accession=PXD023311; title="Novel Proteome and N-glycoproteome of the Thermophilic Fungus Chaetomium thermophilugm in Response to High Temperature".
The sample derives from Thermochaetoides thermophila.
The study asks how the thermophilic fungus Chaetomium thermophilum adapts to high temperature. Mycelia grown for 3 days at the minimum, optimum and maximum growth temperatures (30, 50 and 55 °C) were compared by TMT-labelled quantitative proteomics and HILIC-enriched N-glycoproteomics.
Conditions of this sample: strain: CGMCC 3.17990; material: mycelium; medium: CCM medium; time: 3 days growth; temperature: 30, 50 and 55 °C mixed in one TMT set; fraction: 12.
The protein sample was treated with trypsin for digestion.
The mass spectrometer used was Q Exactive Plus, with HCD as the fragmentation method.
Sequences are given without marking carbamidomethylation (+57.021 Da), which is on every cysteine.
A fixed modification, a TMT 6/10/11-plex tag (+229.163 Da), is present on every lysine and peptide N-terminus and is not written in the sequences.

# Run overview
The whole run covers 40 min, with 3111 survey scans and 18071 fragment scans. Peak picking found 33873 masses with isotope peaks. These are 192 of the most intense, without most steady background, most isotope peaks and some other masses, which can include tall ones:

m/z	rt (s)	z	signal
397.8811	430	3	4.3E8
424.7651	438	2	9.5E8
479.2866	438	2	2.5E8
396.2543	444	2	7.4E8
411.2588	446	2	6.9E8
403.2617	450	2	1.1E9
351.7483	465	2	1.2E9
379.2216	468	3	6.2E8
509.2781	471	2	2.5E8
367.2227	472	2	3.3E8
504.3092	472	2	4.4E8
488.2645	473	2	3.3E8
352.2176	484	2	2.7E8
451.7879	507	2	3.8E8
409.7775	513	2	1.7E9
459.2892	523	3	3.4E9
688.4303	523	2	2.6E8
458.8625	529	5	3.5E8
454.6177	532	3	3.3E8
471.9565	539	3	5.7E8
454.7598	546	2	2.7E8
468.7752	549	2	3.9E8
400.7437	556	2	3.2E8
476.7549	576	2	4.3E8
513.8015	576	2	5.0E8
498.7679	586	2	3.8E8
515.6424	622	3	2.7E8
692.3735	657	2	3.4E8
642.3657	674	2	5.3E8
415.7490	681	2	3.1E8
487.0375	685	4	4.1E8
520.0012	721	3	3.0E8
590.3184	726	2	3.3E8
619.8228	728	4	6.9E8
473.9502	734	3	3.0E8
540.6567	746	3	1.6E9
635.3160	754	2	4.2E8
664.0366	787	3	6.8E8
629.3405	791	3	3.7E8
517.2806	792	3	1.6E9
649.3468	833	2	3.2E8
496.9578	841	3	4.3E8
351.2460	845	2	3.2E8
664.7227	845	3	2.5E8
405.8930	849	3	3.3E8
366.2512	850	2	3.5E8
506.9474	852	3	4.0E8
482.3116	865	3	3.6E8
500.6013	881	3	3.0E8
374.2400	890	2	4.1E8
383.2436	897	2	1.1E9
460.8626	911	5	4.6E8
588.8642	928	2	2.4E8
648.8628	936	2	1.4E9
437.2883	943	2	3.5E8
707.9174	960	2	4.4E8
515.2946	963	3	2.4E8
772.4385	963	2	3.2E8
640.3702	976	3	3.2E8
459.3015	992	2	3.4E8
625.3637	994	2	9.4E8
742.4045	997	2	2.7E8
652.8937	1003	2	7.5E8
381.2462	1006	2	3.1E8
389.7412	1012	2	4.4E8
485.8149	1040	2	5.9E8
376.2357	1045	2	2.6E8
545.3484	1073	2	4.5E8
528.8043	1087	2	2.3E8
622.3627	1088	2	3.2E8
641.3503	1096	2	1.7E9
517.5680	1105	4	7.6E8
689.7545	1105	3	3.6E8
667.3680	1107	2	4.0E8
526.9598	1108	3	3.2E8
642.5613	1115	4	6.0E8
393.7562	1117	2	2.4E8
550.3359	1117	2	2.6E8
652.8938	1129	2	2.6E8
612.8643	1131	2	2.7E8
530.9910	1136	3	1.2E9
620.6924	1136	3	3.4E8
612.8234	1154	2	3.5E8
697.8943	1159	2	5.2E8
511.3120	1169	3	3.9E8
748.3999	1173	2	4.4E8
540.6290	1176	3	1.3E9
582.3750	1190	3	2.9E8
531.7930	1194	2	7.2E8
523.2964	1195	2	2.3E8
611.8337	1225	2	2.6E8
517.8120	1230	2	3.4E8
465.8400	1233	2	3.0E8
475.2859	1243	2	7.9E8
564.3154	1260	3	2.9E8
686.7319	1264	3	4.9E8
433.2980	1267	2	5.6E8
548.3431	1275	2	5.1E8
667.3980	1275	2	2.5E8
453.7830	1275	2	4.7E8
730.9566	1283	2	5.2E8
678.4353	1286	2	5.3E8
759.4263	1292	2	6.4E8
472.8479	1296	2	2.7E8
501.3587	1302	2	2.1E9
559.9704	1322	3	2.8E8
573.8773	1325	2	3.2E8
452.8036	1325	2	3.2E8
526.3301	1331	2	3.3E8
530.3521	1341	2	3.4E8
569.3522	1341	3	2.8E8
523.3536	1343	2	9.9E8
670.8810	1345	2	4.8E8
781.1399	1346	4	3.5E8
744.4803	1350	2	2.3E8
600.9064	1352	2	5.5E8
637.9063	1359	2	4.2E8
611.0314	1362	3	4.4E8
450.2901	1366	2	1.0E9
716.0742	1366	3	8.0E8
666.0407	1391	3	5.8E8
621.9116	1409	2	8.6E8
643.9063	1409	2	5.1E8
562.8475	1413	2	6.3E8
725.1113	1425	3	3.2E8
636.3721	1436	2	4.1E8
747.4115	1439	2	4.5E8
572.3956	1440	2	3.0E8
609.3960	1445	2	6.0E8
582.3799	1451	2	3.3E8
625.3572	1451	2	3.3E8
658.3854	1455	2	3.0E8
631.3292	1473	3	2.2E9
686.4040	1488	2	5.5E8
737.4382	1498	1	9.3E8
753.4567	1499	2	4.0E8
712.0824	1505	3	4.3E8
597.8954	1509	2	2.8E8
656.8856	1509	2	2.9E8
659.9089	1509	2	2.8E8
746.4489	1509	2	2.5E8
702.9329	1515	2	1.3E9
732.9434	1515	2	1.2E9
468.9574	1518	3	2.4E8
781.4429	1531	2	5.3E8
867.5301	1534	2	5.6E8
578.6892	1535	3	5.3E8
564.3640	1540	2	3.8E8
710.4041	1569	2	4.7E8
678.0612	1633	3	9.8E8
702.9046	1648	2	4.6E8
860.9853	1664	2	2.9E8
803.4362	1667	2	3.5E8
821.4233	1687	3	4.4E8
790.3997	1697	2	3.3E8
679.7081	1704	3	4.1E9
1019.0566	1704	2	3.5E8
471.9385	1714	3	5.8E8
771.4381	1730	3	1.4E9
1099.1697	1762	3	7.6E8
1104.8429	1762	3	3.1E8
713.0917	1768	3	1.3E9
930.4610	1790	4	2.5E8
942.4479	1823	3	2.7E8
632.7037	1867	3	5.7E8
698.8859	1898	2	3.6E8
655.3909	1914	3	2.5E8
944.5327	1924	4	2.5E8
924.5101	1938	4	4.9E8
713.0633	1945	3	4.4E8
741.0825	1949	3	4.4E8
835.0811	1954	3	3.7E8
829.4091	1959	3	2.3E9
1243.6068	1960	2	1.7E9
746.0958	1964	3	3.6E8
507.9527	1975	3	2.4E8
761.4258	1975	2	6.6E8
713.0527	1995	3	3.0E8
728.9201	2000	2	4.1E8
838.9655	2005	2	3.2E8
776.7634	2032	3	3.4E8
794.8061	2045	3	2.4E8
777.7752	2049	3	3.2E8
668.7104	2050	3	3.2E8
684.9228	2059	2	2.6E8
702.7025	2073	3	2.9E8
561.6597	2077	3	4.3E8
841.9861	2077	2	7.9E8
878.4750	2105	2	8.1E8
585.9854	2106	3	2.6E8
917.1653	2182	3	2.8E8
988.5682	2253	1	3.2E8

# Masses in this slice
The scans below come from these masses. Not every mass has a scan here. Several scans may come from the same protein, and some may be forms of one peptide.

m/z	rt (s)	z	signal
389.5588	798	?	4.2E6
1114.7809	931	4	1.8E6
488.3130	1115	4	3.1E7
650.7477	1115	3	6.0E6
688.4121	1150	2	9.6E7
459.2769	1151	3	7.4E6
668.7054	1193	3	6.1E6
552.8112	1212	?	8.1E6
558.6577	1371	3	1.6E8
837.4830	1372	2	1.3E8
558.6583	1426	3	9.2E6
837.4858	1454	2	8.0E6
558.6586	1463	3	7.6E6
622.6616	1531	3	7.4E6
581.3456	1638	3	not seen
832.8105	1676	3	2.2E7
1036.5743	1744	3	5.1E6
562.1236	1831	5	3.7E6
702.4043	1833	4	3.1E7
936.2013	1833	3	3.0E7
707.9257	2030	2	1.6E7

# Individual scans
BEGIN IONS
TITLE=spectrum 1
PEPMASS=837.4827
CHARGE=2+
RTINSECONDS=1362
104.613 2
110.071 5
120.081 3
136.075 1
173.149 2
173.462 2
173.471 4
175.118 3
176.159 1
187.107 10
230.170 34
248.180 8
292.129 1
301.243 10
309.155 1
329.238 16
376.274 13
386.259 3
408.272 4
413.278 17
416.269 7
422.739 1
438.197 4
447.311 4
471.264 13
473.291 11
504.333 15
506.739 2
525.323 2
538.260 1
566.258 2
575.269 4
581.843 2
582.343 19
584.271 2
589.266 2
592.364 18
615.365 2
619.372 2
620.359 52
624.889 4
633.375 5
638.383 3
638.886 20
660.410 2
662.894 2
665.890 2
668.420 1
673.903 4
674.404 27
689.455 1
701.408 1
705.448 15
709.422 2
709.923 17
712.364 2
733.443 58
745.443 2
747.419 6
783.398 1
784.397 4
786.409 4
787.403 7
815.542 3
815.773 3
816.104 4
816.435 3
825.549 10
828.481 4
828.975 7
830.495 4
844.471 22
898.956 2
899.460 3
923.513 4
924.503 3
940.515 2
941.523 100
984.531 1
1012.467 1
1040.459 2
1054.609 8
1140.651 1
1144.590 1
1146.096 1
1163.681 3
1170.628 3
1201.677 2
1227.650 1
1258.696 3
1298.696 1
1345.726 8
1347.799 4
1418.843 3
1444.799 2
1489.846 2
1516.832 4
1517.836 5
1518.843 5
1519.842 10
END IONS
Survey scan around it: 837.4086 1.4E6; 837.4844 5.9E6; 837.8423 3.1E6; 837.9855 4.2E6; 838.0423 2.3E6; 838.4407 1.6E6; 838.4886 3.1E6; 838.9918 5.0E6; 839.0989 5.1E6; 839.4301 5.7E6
Assignments: y7 (941.52); b5 (733.44); b4 (620.36); whole tag (230.17); y6 (844.47); a4 (592.36); b1 (329.24); y3 (504.33); a5 (705.45); y1 (376.27); y7++ (471.26); b3 (473.29); a1 (301.24); y8 (1054.61); y11 (1345.73); p-NH3++ (828.98); b2 (416.27); y5 (747.42); y4 (633.38); p-H2O++ (828.48); y2 (447.31); y7-H2O (923.51); b6 (830.50); int. PPNE (438.20); y10 (1258.70); y7-NH3 (924.50); b9 (1170.63); imm(F) (120.08); int. PPNEGA (566.26); y9 (1201.68); y4-H2O (615.37); b10 (1227.65); int. SGF (292.13); b11 (1298.70); y6++ (422.74); int. PPN (309.16)
Proposed sequence: VSGFLPPNEGAK
ID confidence: 99%
Protein: Malate dehydrogenase (CTHT_0070260, G0SHJ7, Chaetomium thermophilum)

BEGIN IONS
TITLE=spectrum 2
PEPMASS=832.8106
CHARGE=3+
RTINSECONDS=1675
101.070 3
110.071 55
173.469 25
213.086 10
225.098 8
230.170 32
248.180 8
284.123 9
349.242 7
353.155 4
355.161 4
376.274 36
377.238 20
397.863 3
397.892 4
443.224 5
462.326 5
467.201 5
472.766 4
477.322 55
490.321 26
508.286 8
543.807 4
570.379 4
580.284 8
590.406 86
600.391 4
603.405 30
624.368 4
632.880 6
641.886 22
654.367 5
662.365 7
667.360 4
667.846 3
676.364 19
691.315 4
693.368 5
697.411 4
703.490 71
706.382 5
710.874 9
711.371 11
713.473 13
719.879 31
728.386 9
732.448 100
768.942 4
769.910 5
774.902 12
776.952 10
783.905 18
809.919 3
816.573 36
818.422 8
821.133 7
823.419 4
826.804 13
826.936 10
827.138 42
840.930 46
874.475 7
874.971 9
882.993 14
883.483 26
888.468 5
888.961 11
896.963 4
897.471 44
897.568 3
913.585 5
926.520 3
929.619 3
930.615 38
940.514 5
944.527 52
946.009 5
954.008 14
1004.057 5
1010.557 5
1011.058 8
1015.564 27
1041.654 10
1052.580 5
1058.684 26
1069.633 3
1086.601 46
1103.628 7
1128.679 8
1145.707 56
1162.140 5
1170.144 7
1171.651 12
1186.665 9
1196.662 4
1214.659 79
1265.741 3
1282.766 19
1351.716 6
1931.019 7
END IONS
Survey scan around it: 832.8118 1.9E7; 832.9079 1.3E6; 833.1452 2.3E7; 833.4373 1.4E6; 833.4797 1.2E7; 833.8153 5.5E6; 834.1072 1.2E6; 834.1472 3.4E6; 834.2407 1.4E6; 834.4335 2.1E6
Assignments: b4 (732.45); y3 (590.41); b9 (1214.66); y4 (703.49); y8 (1145.71); imm(H) (110.07); y2 (477.32); b6 (944.53); b13++ (840.93); b8 (1086.60); b14++ (897.47); p-NH3+++ (827.14); y6 (930.62); y1 (376.27); y5 (816.57); whole tag (230.17); b11++ (719.88); b3 (603.41); b7 (1015.56); b2 (490.32); y7 (1058.68); y9++ (641.89); b1 (377.24); y9 (1282.77); b10++ (676.36); b12++ (783.91); y14++ (882.99); b15++ (954.01); p-H2O+++ (826.80); b12-H2O++ (774.90); b11-NH3++ (711.37); b14-NH3++ (888.96); y7-NH3 (1041.65); y12++ (776.95); int. PD (213.09); b11-H2O++ (710.87); int. PDA (284.12); y14-NH3++ isotope (874.97); a9 (1186.67); y8-NH3 (1128.68); int. HS (225.10); b16++ isotope (1011.06); y14-NH3++ (874.48); a1 (349.24); y9-H2O++ (632.88); b10 (1351.72); y6-NH3 (913.59); int. SQNL (443.22); a2 (462.33); b16++ (1010.56); int. HSQN (467.20); b14-H2O++ (888.47); y16++ (1004.06); int. QHS (353.16); b10-H2O++ (667.36); int. PDAA (355.16); b6-H2O (926.52); imm(Q) (101.07); b10-NH3++ (667.85); y9-NH3 (1265.74)
Proposed sequence: FILEPDAAQHSQNLILTK
ID confidence: 99%
Protein: Membrane protein (Ptm1)-like protein (CTHT_0070800, G0SFH1, Chaetomium thermophilum)

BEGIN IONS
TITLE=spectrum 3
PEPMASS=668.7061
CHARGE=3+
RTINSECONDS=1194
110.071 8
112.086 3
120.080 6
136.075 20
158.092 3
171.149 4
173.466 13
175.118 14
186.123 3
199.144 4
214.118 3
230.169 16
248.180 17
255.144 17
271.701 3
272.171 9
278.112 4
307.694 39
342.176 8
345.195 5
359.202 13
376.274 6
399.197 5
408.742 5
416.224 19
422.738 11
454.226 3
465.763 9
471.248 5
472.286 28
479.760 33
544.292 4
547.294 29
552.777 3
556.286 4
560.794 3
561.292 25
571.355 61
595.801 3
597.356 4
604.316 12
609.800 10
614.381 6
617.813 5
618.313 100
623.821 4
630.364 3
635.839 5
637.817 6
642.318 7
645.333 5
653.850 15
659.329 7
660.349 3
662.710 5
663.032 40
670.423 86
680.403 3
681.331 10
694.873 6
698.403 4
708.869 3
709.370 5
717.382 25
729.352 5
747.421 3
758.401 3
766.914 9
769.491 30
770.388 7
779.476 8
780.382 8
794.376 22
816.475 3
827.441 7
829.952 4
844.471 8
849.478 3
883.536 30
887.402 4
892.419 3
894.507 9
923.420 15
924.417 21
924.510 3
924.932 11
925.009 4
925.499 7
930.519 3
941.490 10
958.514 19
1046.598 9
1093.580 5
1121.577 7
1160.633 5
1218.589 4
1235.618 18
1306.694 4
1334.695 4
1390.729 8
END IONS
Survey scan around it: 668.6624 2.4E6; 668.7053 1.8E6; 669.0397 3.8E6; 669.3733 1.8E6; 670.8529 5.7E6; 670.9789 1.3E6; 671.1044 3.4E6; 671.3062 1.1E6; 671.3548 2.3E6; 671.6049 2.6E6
Assignments: b8++ (618.31); y6 (670.42); y5 (571.36); p-NH3+++ (663.03); b3++ (307.69); b6++ (479.76); y7 (769.49); y8 (883.54); y4 (472.29); b10++ (717.38); b7++ (561.29); imm(Y) (136.08); b6 (958.51); b8 (1235.62); y2-NH3 (255.14); whole tag (230.17); y1 (175.12); y3 (359.20); b5++ (422.74); b8-NH3++ (609.80); b6-NH3 (941.49); b11++ (766.91); y2 (272.17); y9 (1046.60); y12 (1390.73); b5 (844.47); y3-NH3 (342.18); b9-NH3++ (659.33); b7 (1121.58); b5-NH3 (827.44); b3 (614.38); b10-NH3++ isotope (709.37); y10 (1160.63); b6-NH3++ (471.25); a7 (1093.58); int. NY (278.11); b9 (1334.70); int. VV (199.14); b8-NH3 (1218.59); a9 (1306.69); b3-NH3 (597.36); b4-NH3 (698.40); int. VV-CO (171.15); b7-NH3++ (552.78); b10-NH3++ (708.87); int. NV-CO (186.12); a6 (930.52); b11-NH3++ (758.40); int. NV (214.12); imm(R-NH3) (112.09); a5 (816.48); y1-NH3 (158.09)
Proposed sequence: RLDTENYNVVVISPR
ID confidence: 99%
Protein: NADH:ubiquinone reductase (non-electrogenic) (CTHT_0027180, G0S6X2, Chaetomium thermophilum)

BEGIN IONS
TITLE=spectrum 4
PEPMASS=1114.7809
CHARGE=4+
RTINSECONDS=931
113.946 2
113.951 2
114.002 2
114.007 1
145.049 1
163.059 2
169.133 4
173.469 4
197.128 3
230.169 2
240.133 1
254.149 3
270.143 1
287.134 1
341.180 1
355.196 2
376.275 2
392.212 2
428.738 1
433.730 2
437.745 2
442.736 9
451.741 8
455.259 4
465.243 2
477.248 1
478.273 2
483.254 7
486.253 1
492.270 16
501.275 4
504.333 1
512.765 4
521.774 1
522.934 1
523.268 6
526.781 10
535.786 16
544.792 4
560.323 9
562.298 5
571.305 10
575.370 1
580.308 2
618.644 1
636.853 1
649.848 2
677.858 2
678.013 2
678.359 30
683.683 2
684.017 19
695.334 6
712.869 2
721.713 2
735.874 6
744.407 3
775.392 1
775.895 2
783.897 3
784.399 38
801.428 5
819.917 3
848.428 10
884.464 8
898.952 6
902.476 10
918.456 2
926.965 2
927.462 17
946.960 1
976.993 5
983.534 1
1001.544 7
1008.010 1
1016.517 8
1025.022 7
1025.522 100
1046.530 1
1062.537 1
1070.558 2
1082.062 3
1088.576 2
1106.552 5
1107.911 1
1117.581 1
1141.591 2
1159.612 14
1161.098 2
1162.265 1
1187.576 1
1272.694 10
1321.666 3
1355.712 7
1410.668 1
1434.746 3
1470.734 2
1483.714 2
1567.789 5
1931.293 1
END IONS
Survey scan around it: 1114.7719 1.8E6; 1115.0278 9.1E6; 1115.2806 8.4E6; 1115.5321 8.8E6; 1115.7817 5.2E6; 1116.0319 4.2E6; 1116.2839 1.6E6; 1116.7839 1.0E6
Assignments: y7-NH3 (784.40); y10-H2O++ (535.79); y9-H2O++ (492.27); y11 (1159.61); y8 (902.48); y11-H2O++ (571.31); y8-H2O++ (442.74); y8++ (451.74); y8-H2O (884.46); y9 (1001.54); y7 (801.43); y10++ (544.79); y9++ (501.28); y7-H2O++ (392.21); y10 (1088.58); y10-H2O (1070.56); y11++ (580.31); whole tag (230.17); y9-H2O (983.53)
Proposed sequence: TEPENFDDELFADLYN[+0.9840]DDEPAKPATASVTDQQAAIR
ID confidence: 20%
Alternatives: TEPEN[+0.9840]FDDELFADLYNDDEPAKPATASVTDQQAAIR [15%]; TEPENFDDELFADLYNDDEPAKPATASVTDQQAAIR picked at isotope +1 [5%]
The 1 Da shift has two readings: isotope or deamidation.
Protein: RRM domain-containing protein (CTHT_0062490, G0SE55, Chaetomium thermophilum), if the peptide is right

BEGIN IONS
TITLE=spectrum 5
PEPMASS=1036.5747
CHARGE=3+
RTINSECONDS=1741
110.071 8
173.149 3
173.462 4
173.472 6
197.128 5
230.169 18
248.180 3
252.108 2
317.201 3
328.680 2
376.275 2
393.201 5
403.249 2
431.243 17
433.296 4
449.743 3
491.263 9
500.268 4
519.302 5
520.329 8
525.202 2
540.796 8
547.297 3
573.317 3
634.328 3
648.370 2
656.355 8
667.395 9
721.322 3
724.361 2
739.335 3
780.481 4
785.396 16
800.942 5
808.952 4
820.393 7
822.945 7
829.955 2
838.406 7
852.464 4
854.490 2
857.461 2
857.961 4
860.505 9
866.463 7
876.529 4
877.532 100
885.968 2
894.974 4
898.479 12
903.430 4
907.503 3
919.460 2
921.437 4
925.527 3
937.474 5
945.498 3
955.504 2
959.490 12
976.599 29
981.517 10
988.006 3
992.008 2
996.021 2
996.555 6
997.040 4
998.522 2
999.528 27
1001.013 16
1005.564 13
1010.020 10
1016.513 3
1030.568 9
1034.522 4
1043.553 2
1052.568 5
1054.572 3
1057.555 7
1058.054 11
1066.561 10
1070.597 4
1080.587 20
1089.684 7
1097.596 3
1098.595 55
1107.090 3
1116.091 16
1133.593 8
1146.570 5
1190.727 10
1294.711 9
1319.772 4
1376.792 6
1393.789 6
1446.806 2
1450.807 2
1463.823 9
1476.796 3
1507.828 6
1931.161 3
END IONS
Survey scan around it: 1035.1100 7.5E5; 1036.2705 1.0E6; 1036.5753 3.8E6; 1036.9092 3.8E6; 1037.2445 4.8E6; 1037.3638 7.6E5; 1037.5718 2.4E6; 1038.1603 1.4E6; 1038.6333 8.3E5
Assignments: no assignments
Proposed sequence: no peptide assigned

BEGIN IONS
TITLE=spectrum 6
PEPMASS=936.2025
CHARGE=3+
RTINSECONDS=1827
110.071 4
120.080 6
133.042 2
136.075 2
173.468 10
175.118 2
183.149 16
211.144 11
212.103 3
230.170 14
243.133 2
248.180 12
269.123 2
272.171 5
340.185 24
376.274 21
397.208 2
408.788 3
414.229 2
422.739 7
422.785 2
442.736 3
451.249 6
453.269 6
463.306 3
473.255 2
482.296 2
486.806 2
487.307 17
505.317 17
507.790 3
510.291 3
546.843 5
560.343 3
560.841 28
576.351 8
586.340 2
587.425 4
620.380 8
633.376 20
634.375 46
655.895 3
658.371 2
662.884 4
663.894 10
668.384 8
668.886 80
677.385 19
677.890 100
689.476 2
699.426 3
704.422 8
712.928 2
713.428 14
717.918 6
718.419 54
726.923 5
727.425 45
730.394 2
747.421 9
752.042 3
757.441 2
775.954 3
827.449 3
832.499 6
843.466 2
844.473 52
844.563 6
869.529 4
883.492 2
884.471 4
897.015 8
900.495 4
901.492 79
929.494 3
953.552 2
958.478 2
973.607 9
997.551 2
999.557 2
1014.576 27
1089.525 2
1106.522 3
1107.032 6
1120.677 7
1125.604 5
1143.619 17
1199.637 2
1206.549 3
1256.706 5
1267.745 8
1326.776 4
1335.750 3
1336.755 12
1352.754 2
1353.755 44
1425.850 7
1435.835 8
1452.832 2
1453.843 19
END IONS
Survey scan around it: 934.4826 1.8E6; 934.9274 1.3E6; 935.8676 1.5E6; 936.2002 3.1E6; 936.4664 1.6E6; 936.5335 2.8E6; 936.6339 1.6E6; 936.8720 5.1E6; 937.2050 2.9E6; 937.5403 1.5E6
Assignments: b8++ (677.89); b8-H2O++ (668.89); y7 (901.49); b9-H2O++ (718.42); y6 (844.47); b7++ (634.38); b9++ (727.43); y11 (1353.76); b6++ (560.84); y8 (1014.58); int. PIE (340.19); y1 (376.27); y4 (633.38); b9 (1453.84); y11++ (677.39); b5++ (487.31); y2 (505.32); y9 (1143.62); int. PI-CO (183.15); whole tag (230.17); b8-H2O (1336.76); int. PI (211.14); y5 (747.42); b5 (973.61); b7 (1267.75); b12++ (897.02); y3 (576.35); b9-H2O (1435.84); y6++ (422.74); a9 (1425.85); b6 (1120.68); int. PIEL (453.27); y7++ (451.25); b11++ (832.50); b4 (844.56); imm(F) (120.08); y10 (1256.71); y9-H2O (1125.60); b1 (587.43); y7-NH3 (884.47); y7-NH3++ (442.74); y11-H2O (1335.75); b10++ (775.95); int. PIELG (510.29); int. PN (212.10); y8++ (507.79); y6-NH3 (827.45); y8-NH3 (997.55); int. GPN (269.12); b13++ (953.55); int. IE (243.13); b4++ (422.79); y12 (1452.83); y6-NH3++ (414.23); y5-NH3 (730.39); int. ELGP (397.21)
Proposed sequence: KTGVEFFSVPIELGPNGAEK
ID confidence: 99%
Protein: Malate dehydrogenase (CTHT_0070260, G0SHJ7, Chaetomium thermophilum)

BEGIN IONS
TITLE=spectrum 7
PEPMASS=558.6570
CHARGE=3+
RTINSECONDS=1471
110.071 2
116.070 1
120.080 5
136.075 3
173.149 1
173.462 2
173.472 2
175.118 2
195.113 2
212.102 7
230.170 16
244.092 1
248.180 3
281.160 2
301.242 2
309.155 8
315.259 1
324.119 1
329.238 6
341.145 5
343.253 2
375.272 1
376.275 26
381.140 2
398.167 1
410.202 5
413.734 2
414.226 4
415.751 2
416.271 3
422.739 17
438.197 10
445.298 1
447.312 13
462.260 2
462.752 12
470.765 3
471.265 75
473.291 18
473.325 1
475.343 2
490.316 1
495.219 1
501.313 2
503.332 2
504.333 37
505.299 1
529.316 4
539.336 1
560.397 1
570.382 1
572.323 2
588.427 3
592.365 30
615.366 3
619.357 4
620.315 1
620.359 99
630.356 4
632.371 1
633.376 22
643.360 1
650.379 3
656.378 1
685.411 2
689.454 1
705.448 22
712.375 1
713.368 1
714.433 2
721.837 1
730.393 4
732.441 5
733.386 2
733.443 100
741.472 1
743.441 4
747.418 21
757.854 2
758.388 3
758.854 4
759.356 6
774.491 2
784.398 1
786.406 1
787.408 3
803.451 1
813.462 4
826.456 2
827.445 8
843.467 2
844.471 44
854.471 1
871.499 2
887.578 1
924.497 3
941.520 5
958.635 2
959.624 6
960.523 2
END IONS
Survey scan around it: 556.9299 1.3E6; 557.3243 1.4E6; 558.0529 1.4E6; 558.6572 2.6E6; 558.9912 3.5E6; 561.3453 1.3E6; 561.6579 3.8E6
The same neutral mass as scan 1, at another charge, but 2 min later. Recurring here: that scan's y2, y3, y4, y5, y6, y6++, y7 and y7++.
Assignments: b5 (733.44); b4 (620.36); y7++ (471.27); y6 (844.47); y3 (504.33); a4 (592.37); y1 (376.28); a5 (705.45); y4 (633.38); y5 (747.42); b3 (473.29); y6++ (422.74); whole tag (230.17); y2 (447.31); y7-NH3++ (462.75); int. PPNE (438.20); y6-NH3 (827.45); int. PPN (309.16); int. PN (212.10); b1 (329.24); y7 (941.52); imm(F) (120.08); int. PNE (341.15); y6-NH3++ (414.23); y5-NH3 (730.39); y4-H2O (615.37); b2 (416.27); y7-NH3 (924.50); a1 (301.24); y7-H2O++ (462.26); y6-H2O (826.46); int. PP (195.11); y6-H2O++ (413.73); int. NE (244.09); int. PPNEG (495.22); a3 (445.30); int. PNEG (398.17)
Proposed sequence: VSGFLPPNEGAK
ID confidence: 99%
Protein: Malate dehydrogenase (CTHT_0070260, G0SHJ7, Chaetomium thermophilum)

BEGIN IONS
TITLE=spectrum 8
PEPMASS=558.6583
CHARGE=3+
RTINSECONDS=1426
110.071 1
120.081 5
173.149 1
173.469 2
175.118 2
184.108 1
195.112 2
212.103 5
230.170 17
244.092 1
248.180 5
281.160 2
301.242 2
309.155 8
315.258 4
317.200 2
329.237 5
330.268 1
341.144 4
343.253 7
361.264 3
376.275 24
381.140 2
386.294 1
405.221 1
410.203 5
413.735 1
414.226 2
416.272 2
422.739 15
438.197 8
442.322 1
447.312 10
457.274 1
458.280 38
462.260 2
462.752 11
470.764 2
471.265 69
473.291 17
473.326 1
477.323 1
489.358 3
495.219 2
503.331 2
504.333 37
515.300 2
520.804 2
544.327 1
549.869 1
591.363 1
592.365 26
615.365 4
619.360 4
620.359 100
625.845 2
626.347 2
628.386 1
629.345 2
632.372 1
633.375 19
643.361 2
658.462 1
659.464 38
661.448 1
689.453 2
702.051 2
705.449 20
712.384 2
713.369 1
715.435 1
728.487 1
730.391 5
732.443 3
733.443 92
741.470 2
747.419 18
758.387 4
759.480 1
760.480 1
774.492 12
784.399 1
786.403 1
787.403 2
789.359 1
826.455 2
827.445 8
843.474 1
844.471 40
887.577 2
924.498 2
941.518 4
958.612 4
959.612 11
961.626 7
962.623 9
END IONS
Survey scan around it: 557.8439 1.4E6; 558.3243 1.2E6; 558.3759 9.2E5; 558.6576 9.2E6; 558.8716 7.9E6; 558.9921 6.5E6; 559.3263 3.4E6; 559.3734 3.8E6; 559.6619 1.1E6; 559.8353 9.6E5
The same neutral mass as scan 1, at another charge. Recurring here: that scan's y2, y3, y4, y5, y6, y6++, y7 and y7++.
Assignments: b4 (620.36); b5 (733.44); y7++ (471.27); y6 (844.47); y3 (504.33); a4 (592.37); y1 (376.28); a5 (705.45); y4 (633.38); y5 (747.42); whole tag (230.17); b3 (473.29); y6++ (422.74); y7-NH3++ (462.75); y2 (447.31); y6-NH3 (827.45); int. PPNE (438.20); int. PPN (309.16); b1 (329.24); int. PN (212.10); y5-NH3 (730.39); imm(F) (120.08); int. PNE (341.14); y4-H2O (615.37); y7 (941.52); a1 (301.24); y7-H2O++ (462.26); y6-NH3++ (414.23); b2 (416.27); y6-H2O (826.46); int. PP (195.11); y7-NH3 (924.50); int. PPNEG (495.22); b5-H2O (715.44); int. NE (244.09); y6-H2O++ (413.74); int. PN-CO (184.11)
Proposed sequence: VSGFLPPNEGAK
ID confidence: 99%
Protein: Malate dehydrogenase (CTHT_0070260, G0SHJ7, Chaetomium thermophilum)

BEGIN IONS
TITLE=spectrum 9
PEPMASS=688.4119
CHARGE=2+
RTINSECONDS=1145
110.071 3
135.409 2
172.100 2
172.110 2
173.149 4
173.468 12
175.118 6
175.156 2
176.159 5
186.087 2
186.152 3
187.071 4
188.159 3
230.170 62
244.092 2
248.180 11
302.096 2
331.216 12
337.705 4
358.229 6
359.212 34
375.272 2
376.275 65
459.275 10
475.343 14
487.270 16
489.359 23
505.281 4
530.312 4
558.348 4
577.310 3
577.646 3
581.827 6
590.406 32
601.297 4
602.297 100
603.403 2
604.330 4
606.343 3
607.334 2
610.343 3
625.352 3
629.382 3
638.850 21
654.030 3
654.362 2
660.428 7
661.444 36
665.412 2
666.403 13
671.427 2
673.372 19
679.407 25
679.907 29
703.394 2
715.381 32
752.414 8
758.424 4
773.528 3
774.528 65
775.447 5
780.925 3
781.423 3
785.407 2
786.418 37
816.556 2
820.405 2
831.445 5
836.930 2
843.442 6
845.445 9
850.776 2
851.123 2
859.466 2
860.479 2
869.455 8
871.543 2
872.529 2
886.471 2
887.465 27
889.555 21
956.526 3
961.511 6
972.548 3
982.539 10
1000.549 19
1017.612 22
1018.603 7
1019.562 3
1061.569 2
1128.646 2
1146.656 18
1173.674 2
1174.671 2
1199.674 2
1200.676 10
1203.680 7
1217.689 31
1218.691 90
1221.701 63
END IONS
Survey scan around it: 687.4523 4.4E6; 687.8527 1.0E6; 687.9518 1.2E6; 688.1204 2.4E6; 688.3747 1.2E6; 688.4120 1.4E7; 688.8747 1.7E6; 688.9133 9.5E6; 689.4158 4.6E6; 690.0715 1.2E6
Assignments: b3 (602.30); y5 (774.53); y1 (376.28); whole tag (230.17); b5 (786.42); y4 (661.44); b1 (359.21); b4 (715.38); y3 (590.41); p-H2O++ isotope (679.91); b6 (887.47); p-H2O++ (679.41); y2 (489.36); y7 (1017.61); y6 (889.56); b7 (1000.55); b2 (487.27); a1 (331.22); a2 (459.28); b7-H2O (982.54); b6-H2O (869.46); a5 (758.42); a7 (972.55); y6-NH3 (872.53); y6-H2O (871.54); int. QD (244.09); a6 (859.47)
Proposed sequence: EQDLATLK
ID confidence: 99%
Protein: Endoplasmic reticulum transmembrane protein (CTHT_0058330, G0SCT2, Chaetomium thermophilum)

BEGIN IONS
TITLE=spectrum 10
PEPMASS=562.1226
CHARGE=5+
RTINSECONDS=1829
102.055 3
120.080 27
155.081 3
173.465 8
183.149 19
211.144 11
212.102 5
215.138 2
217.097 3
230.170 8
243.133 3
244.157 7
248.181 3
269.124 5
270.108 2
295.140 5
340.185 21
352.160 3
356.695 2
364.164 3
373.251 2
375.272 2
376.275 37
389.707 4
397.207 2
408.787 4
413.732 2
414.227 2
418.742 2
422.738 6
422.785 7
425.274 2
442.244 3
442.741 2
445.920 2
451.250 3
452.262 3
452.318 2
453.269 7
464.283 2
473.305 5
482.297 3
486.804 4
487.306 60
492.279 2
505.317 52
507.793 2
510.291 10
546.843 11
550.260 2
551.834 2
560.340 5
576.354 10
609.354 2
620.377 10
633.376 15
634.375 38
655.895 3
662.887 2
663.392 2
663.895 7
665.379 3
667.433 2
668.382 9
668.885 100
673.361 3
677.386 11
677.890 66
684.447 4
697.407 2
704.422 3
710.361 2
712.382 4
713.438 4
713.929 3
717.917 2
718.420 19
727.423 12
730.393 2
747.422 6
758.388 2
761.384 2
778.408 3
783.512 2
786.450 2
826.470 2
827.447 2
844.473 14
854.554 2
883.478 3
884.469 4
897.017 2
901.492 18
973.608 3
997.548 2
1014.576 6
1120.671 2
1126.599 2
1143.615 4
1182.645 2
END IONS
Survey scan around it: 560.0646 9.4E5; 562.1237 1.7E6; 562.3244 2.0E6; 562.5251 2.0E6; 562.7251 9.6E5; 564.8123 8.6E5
The same neutral mass as scan 6, at another charge and at about the same time. Shared peaks include scan 6's y6, y6++, y7, y7++, y8, y8++, y9 and y11++.
Assignments: b8-H2O++ (668.89); b8++ (677.89); b5++ (487.31); y2 (505.32); b7++ (634.38); y1 (376.28); imm(F) (120.08); int. PIE (340.19); int. PI-CO (183.15); b9-H2O++ (718.42); y7 (901.49); y4 (633.38); y6 (844.47); b9++ (727.42); int. PI (211.14); y11++ (677.39); int. PIELG (510.29); y3 (576.35); y11-H2O++ (668.38); whole tag (230.17); int. PIEL (453.27); y2-H2O++ (244.16); b4++ (422.79); y8 (1014.58); y6++ (422.74); y5 (747.42); int. PN (212.10); int. GPN (269.12); y7-NH3 (884.47); y9 (1143.62); y7++ (451.25); b5 (973.61); y7-H2O++ (442.24); imm(E) (102.06); int. IE (243.13); y7-H2O (883.48); int. GP (155.08); b6-H2O++ (551.83); y6-NH3 (827.45); int. ELGP (397.21); b12++ (897.02); int. IE-CO (215.14); y8-NH3 (997.55); y7-NH3++ (442.74); b3++ (373.25); y6-H2O++ (413.73); y6-NH3++ (414.23); y8++ (507.79); b6 (1120.67); y5-NH3 (730.39); y9-NH3 (1126.60)
Proposed sequence: KTGVEFFSVPIELGPNGAEK
ID confidence: 99%
Protein: Malate dehydrogenase (CTHT_0070260, G0SHJ7, Chaetomium thermophilum)

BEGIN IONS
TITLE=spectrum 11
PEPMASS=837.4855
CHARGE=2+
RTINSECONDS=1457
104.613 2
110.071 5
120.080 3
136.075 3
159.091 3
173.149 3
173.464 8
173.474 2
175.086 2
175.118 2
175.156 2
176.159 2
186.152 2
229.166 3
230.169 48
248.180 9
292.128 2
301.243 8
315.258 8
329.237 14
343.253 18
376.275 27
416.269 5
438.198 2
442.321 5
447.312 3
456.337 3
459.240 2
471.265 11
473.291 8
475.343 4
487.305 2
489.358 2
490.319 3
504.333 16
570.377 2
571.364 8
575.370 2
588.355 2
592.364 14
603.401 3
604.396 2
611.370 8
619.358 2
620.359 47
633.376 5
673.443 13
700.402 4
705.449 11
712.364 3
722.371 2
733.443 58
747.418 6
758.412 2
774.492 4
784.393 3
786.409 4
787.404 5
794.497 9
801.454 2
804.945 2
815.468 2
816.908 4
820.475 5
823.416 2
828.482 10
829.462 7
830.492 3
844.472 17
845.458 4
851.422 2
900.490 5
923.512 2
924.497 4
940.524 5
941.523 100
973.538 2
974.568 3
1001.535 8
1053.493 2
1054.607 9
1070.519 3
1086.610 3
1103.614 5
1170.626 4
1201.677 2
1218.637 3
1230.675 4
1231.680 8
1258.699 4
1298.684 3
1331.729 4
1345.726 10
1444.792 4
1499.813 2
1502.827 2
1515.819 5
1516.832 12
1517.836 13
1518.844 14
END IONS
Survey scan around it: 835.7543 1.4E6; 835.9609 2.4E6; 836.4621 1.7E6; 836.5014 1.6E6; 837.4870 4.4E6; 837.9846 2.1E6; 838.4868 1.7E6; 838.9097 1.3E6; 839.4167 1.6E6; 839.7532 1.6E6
The same neutral mass as scan 8, at another charge. Shared peaks include scan 8's y1, y2, y3, y4, y5, y6, y7 and y7++.
Assignments: y7 (941.52); b5 (733.44); whole tag (230.17); b4 (620.36); y1 (376.28); y6 (844.47); y3 (504.33); b1 (329.24); a4 (592.36); a5 (705.45); y7++ (471.27); p-H2O++ (828.48); y11 (1345.73); y8 (1054.61); b3 (473.29); a1 (301.24); y5 (747.42); y4 (633.38); b2 (416.27); y10 (1258.70); b9 (1170.63); y7-NH3 (924.50); y2 (447.31); imm(F) (120.08); b6 (830.49); b11 (1298.68); y7-H2O (923.51); int. SGF (292.13); y3-NH3 (487.31); int. PPNE (438.20); y9 (1201.68)
Proposed sequence: VSGFLPPNEGAK
ID confidence: 99%
Protein: Malate dehydrogenase (CTHT_0070260, G0SHJ7, Chaetomium thermophilum)

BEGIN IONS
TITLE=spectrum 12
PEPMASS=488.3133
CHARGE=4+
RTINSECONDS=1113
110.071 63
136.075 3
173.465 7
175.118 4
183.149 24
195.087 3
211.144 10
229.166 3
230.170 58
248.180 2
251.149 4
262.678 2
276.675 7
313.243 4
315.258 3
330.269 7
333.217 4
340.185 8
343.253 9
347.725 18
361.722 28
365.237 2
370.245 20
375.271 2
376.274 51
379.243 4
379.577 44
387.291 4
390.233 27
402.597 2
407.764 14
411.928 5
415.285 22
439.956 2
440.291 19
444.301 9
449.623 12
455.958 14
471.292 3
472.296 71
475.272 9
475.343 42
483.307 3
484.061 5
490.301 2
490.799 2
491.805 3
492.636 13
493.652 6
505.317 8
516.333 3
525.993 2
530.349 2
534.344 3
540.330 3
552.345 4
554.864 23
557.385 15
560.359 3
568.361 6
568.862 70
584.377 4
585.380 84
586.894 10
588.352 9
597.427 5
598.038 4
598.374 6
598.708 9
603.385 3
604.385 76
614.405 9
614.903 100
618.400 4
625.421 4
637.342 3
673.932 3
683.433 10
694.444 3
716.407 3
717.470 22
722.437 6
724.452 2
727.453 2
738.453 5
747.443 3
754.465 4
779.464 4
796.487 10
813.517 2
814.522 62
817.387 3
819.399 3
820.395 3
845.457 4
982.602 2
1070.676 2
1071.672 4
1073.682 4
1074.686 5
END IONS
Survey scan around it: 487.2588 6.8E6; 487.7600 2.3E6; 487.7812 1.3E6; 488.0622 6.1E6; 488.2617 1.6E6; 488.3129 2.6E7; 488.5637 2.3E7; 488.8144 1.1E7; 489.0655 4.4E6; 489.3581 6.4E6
Assignments: y7++ (614.90); b3 (585.38); y3 (604.39); b2 (472.30); b6++ (568.86); imm(H) (110.07); y5 (814.52); whole tag (230.17); y1 (376.27); b6+++ (379.58); y2 (475.34); b4++ (361.72); b5++ (390.23); int. PI-CO (183.15); y4 (717.47); int. GK (415.29); a3 (557.39); y5++ (407.76); y8+++ (455.96); b9+++ (492.64); b8+++ (449.62); int. PI (211.14); y8++ (683.43); b1 (343.25); a2 (444.30); int. PIE (340.19); y9+++ (493.65); b4 (722.44); b7+++ (411.93); b9++ (738.45); p-NH3++++ (484.06); b5 (779.46); int. HGK (552.35); int. LH (251.15); int. GK-CO (387.29); int. GKPI (625.42); a1 (315.26); int. HG (195.09); b8++ (673.93); a4 (694.44)
Proposed sequence: LELHGKPIEVK
ID confidence: 99%
Protein: RRM domain-containing protein (CTHT_0062490, G0SE55, Chaetomium thermophilum)

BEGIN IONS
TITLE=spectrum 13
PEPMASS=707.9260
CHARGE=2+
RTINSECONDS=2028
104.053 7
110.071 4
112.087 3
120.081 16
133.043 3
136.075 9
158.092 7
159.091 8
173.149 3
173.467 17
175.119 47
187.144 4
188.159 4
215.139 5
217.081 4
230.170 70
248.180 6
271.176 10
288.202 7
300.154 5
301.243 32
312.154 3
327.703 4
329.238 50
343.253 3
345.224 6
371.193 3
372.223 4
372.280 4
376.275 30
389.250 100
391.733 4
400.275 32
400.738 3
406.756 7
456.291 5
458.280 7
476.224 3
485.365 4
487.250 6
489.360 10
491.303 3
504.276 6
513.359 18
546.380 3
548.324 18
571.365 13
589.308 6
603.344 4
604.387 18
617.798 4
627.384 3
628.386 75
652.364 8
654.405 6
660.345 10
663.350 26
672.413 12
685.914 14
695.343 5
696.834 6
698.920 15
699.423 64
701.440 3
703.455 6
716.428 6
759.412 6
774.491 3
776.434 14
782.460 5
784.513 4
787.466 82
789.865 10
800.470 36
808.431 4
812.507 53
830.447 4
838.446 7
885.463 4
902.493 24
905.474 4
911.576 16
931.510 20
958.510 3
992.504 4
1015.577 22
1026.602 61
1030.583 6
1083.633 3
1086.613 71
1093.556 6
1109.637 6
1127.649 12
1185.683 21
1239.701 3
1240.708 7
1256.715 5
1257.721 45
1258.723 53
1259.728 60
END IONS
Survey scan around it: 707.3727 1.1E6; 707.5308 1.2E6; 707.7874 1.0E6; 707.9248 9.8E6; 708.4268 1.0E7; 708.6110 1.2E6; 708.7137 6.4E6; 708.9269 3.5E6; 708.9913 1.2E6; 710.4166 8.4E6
Assignments: y3 (389.25); y7 (787.47); b4 (628.39); y10 (1086.61); whole tag (230.17); b5 (699.42); b8 (1026.60); b6 (812.51); b1 (329.24); y1 (175.12); b2 (400.28); a1 (301.24); y8 (902.49); y9 (1015.58); b3 (513.36); b7 (911.58); p-H2O++ (698.92); b9 (1127.65); y2-NH3 (271.18); y2 (288.20); y1-NH3 (158.09); y6 (716.43); b9-H2O (1109.64); y4 (504.28); y4-NH3 (487.25); int. TL (215.14); int. ALD (300.15); int. DT (217.08); int. TL-CO (187.14); y5 (603.34); y3-NH3 (372.22); a2 (372.28); a6 (784.51); y8-NH3 (885.46); a3 (485.37); int. ALDA (371.19); imm(R-NH3) (112.09)
Proposed sequence: VALDALVDTLR
ID confidence: 99%
Protein: SEC7 domain-containing protein (CTHT_0032010, G0S4X5, Chaetomium thermophilum)

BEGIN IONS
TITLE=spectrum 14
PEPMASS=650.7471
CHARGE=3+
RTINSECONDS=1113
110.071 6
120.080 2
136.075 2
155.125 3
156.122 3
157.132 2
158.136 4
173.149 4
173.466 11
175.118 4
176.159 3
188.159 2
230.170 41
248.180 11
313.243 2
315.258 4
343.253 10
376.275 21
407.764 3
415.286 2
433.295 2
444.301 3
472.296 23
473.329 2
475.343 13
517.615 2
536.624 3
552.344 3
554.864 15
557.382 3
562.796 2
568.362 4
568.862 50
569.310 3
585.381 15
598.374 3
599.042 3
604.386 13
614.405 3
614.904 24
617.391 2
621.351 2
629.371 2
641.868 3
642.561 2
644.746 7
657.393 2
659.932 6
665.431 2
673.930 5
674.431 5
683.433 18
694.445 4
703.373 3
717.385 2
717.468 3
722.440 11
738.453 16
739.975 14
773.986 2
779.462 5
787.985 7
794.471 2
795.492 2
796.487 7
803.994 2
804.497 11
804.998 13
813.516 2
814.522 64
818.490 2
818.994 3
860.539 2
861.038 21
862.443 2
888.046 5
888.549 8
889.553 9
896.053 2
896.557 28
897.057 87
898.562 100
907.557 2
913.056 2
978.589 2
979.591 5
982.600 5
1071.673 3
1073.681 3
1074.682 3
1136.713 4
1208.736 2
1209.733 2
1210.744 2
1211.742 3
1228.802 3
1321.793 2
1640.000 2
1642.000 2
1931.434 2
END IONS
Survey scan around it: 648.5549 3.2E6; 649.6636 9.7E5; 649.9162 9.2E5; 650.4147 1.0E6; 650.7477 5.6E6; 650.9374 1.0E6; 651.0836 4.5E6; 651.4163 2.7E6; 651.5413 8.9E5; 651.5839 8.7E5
The same neutral mass as scan 12, at another charge and at about the same time. The peaks in common include scan 12's y1, y2, y3, y4, y5, y5++, y7++ and y8++.
Assignments: y5 (814.52); b6++ (568.86); whole tag (230.17); y7++ (614.90); b2 (472.30); y1 (376.28); y8++ (683.43); b9++ (738.45); b3 (585.38); y9++ (739.98); y3 (604.39); y2 (475.34); y10++ isotope (805.00); b4 (722.44); y10++ (804.50); b1 (343.25); b10++ (787.99); p-H2O+++ (644.75); imm(H) (110.07); y8-H2O++ (674.43); b8++ (673.93); b5 (779.46); b6 (1136.71); a4 (694.45); a1 (315.26); a3 (557.38); y4 (717.47); y7 (1228.80); a2 (444.30); y5++ (407.76); int. HGK (552.34); y10-H2O++ (795.49); int. GK (415.29); b7++ (617.39); int. LHGK (665.43)
Proposed sequence: LELHGKPIEVK
ID confidence: 99%
Protein: RRM domain-containing protein (CTHT_0062490, G0SE55, Chaetomium thermophilum)

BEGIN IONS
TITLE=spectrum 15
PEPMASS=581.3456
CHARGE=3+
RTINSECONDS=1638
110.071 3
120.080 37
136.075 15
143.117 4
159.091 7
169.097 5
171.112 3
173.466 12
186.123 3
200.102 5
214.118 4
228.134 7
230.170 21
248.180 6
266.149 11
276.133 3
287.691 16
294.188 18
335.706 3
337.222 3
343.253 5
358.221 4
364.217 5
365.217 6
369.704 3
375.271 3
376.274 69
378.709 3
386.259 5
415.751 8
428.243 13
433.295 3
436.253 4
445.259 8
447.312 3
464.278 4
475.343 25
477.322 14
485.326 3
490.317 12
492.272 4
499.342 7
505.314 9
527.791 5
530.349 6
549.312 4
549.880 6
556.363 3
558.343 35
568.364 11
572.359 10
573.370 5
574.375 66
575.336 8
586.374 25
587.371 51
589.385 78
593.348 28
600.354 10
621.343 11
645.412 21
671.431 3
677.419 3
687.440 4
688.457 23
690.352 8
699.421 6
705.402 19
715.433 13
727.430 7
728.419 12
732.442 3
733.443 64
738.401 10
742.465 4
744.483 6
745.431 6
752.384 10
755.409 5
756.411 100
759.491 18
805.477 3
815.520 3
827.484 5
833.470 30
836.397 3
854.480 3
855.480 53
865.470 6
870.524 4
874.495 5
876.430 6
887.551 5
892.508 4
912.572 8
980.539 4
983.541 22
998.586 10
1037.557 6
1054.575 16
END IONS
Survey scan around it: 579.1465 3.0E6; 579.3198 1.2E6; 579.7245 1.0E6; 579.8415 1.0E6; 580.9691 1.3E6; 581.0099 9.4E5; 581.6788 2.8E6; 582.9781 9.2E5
Assignments: b4 (756.41); y3 (589.39); y1 (376.27); b5 (855.48); b3 (593.35); y2 (475.34); y4 (688.46); b6 (983.54); whole tag (230.17); y5 (759.49); b7 (1054.58); imm(Y) (136.08); a4 (728.42); b4-H2O (738.40); y3-NH3 (572.36); b7-NH3 (1037.56); y6 (887.55); a5 (827.48); b1 (343.25); y5-NH3 (742.47); y6-NH3 (870.52); y4-NH3 (671.43)
Proposed sequence: LYSYVQAVNVK
ID confidence: 99%
Protein: Putative 60S ribosomal protein (CTHT_0059140, G0SD68, Chaetomium thermophilum)
Probably mixed in: GVLSFPPAVAPTK/3 at m/z 581.36, with b2 (386.26); y2 (477.32); b3 (499.34); y3 (574.38); b4 (586.37); y4 (645.41); b5 (733.44); y5 (744.48); y6 (815.52); y7 (912.57); b8 (998.59)

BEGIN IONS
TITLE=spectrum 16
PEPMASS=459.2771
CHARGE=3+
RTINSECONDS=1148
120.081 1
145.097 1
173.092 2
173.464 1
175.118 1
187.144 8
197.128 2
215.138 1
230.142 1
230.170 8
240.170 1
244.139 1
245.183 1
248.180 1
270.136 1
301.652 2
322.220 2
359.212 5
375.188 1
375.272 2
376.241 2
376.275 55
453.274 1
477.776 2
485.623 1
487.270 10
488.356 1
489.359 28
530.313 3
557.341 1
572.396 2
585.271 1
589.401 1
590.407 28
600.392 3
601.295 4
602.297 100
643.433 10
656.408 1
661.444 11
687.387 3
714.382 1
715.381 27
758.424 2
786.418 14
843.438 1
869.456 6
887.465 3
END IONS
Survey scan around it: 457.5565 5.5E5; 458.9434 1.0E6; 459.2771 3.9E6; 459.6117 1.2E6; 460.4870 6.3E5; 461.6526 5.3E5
Same neutral mass as scan 9, in a different charge state and at about the same time. Recurring here: that scan's b3, b4, b5, b6, y1, y2, y3 and y4.
Assignments: b3 (602.30); y1 (376.28); y2 (489.36); y3 (590.41); b4 (715.38); b5 (786.42); y4 (661.44); b2 (487.27); y4-H2O (643.43); whole tag (230.17); int. TL-CO (187.14); b6-H2O (869.46); b1 (359.21); a4 (687.39); b6 (887.47); a5 (758.42); y4-H2O++ (322.22); y3-H2O (572.40); int. AT (173.09); int. TL-H2O (197.13); y2++ (245.18); p-H2O+++ (453.27); b3-NH3 (585.27); int. TL (215.14); int. AT-CO (145.10)
Proposed sequence: EQDLATLK
ID confidence: 99%
Protein: Endoplasmic reticulum transmembrane protein (CTHT_0058330, G0SCT2, Chaetomium thermophilum)

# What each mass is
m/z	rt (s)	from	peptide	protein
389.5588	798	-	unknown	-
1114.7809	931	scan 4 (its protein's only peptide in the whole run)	TEPENFDDELFADLYN[+0.9840]DDEPAKPATASVTDQQAAIR (only a guess)	RRM domain-containing protein (G0SE55), if the peptide is right (rests on one peptide)
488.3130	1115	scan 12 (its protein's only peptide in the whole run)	LELHGKPIEVK	RRM domain-containing protein (G0SE55) (rests on one peptide)
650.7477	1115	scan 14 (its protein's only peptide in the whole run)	LELHGKPIEVK	RRM domain-containing protein (G0SE55) (rests on one peptide)
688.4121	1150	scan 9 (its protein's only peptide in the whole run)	EQDLATLK	Endoplasmic reticulum transmembrane protein (G0SCT2) (rests on one peptide)
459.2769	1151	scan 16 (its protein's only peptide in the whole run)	EQDLATLK	Endoplasmic reticulum transmembrane protein (G0SCT2) (rests on one peptide)
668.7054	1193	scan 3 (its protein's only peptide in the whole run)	RLDTENYNVVVISPR	NADH:ubiquinone reductase (non-electrogenic) (G0S6X2) (rests on one peptide)
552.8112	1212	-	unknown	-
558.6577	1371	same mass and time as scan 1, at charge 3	VSGFLPPNEGAK	Malate dehydrogenase (G0SHJ7)
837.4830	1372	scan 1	VSGFLPPNEGAK	Malate dehydrogenase (G0SHJ7)
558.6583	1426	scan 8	VSGFLPPNEGAK	Malate dehydrogenase (G0SHJ7)
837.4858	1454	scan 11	VSGFLPPNEGAK	Malate dehydrogenase (G0SHJ7)
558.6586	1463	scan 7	VSGFLPPNEGAK	Malate dehydrogenase (G0SHJ7)
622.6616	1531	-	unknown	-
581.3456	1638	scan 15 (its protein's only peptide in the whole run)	LYSYVQAVNVK	Putative 60S ribosomal protein (G0SD68) (rests on one peptide)
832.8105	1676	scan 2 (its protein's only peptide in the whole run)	FILEPDAAQHSQNLILTK	Membrane protein (Ptm1)-like protein (G0SFH1) (rests on one peptide)
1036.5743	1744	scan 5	unknown	-
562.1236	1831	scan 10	KTGVEFFSVPIELGPNGAEK	Malate dehydrogenase (G0SHJ7)
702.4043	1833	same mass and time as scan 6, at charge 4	KTGVEFFSVPIELGPNGAEK	Malate dehydrogenase (G0SHJ7)
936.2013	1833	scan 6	KTGVEFFSVPIELGPNGAEK	Malate dehydrogenase (G0SHJ7)
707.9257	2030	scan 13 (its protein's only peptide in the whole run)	VALDALVDTLR	SEC7 domain-containing protein (G0S4X5) (rests on one peptide)

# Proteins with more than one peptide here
- Scans 1, 6, 7, 8, 10 and 11: 2 peptides of Malate dehydrogenase (CTHT_0070260, G0SHJ7, Chaetomium thermophilum). These scans cover residues 54-65 and 271-290 of its 330 residues.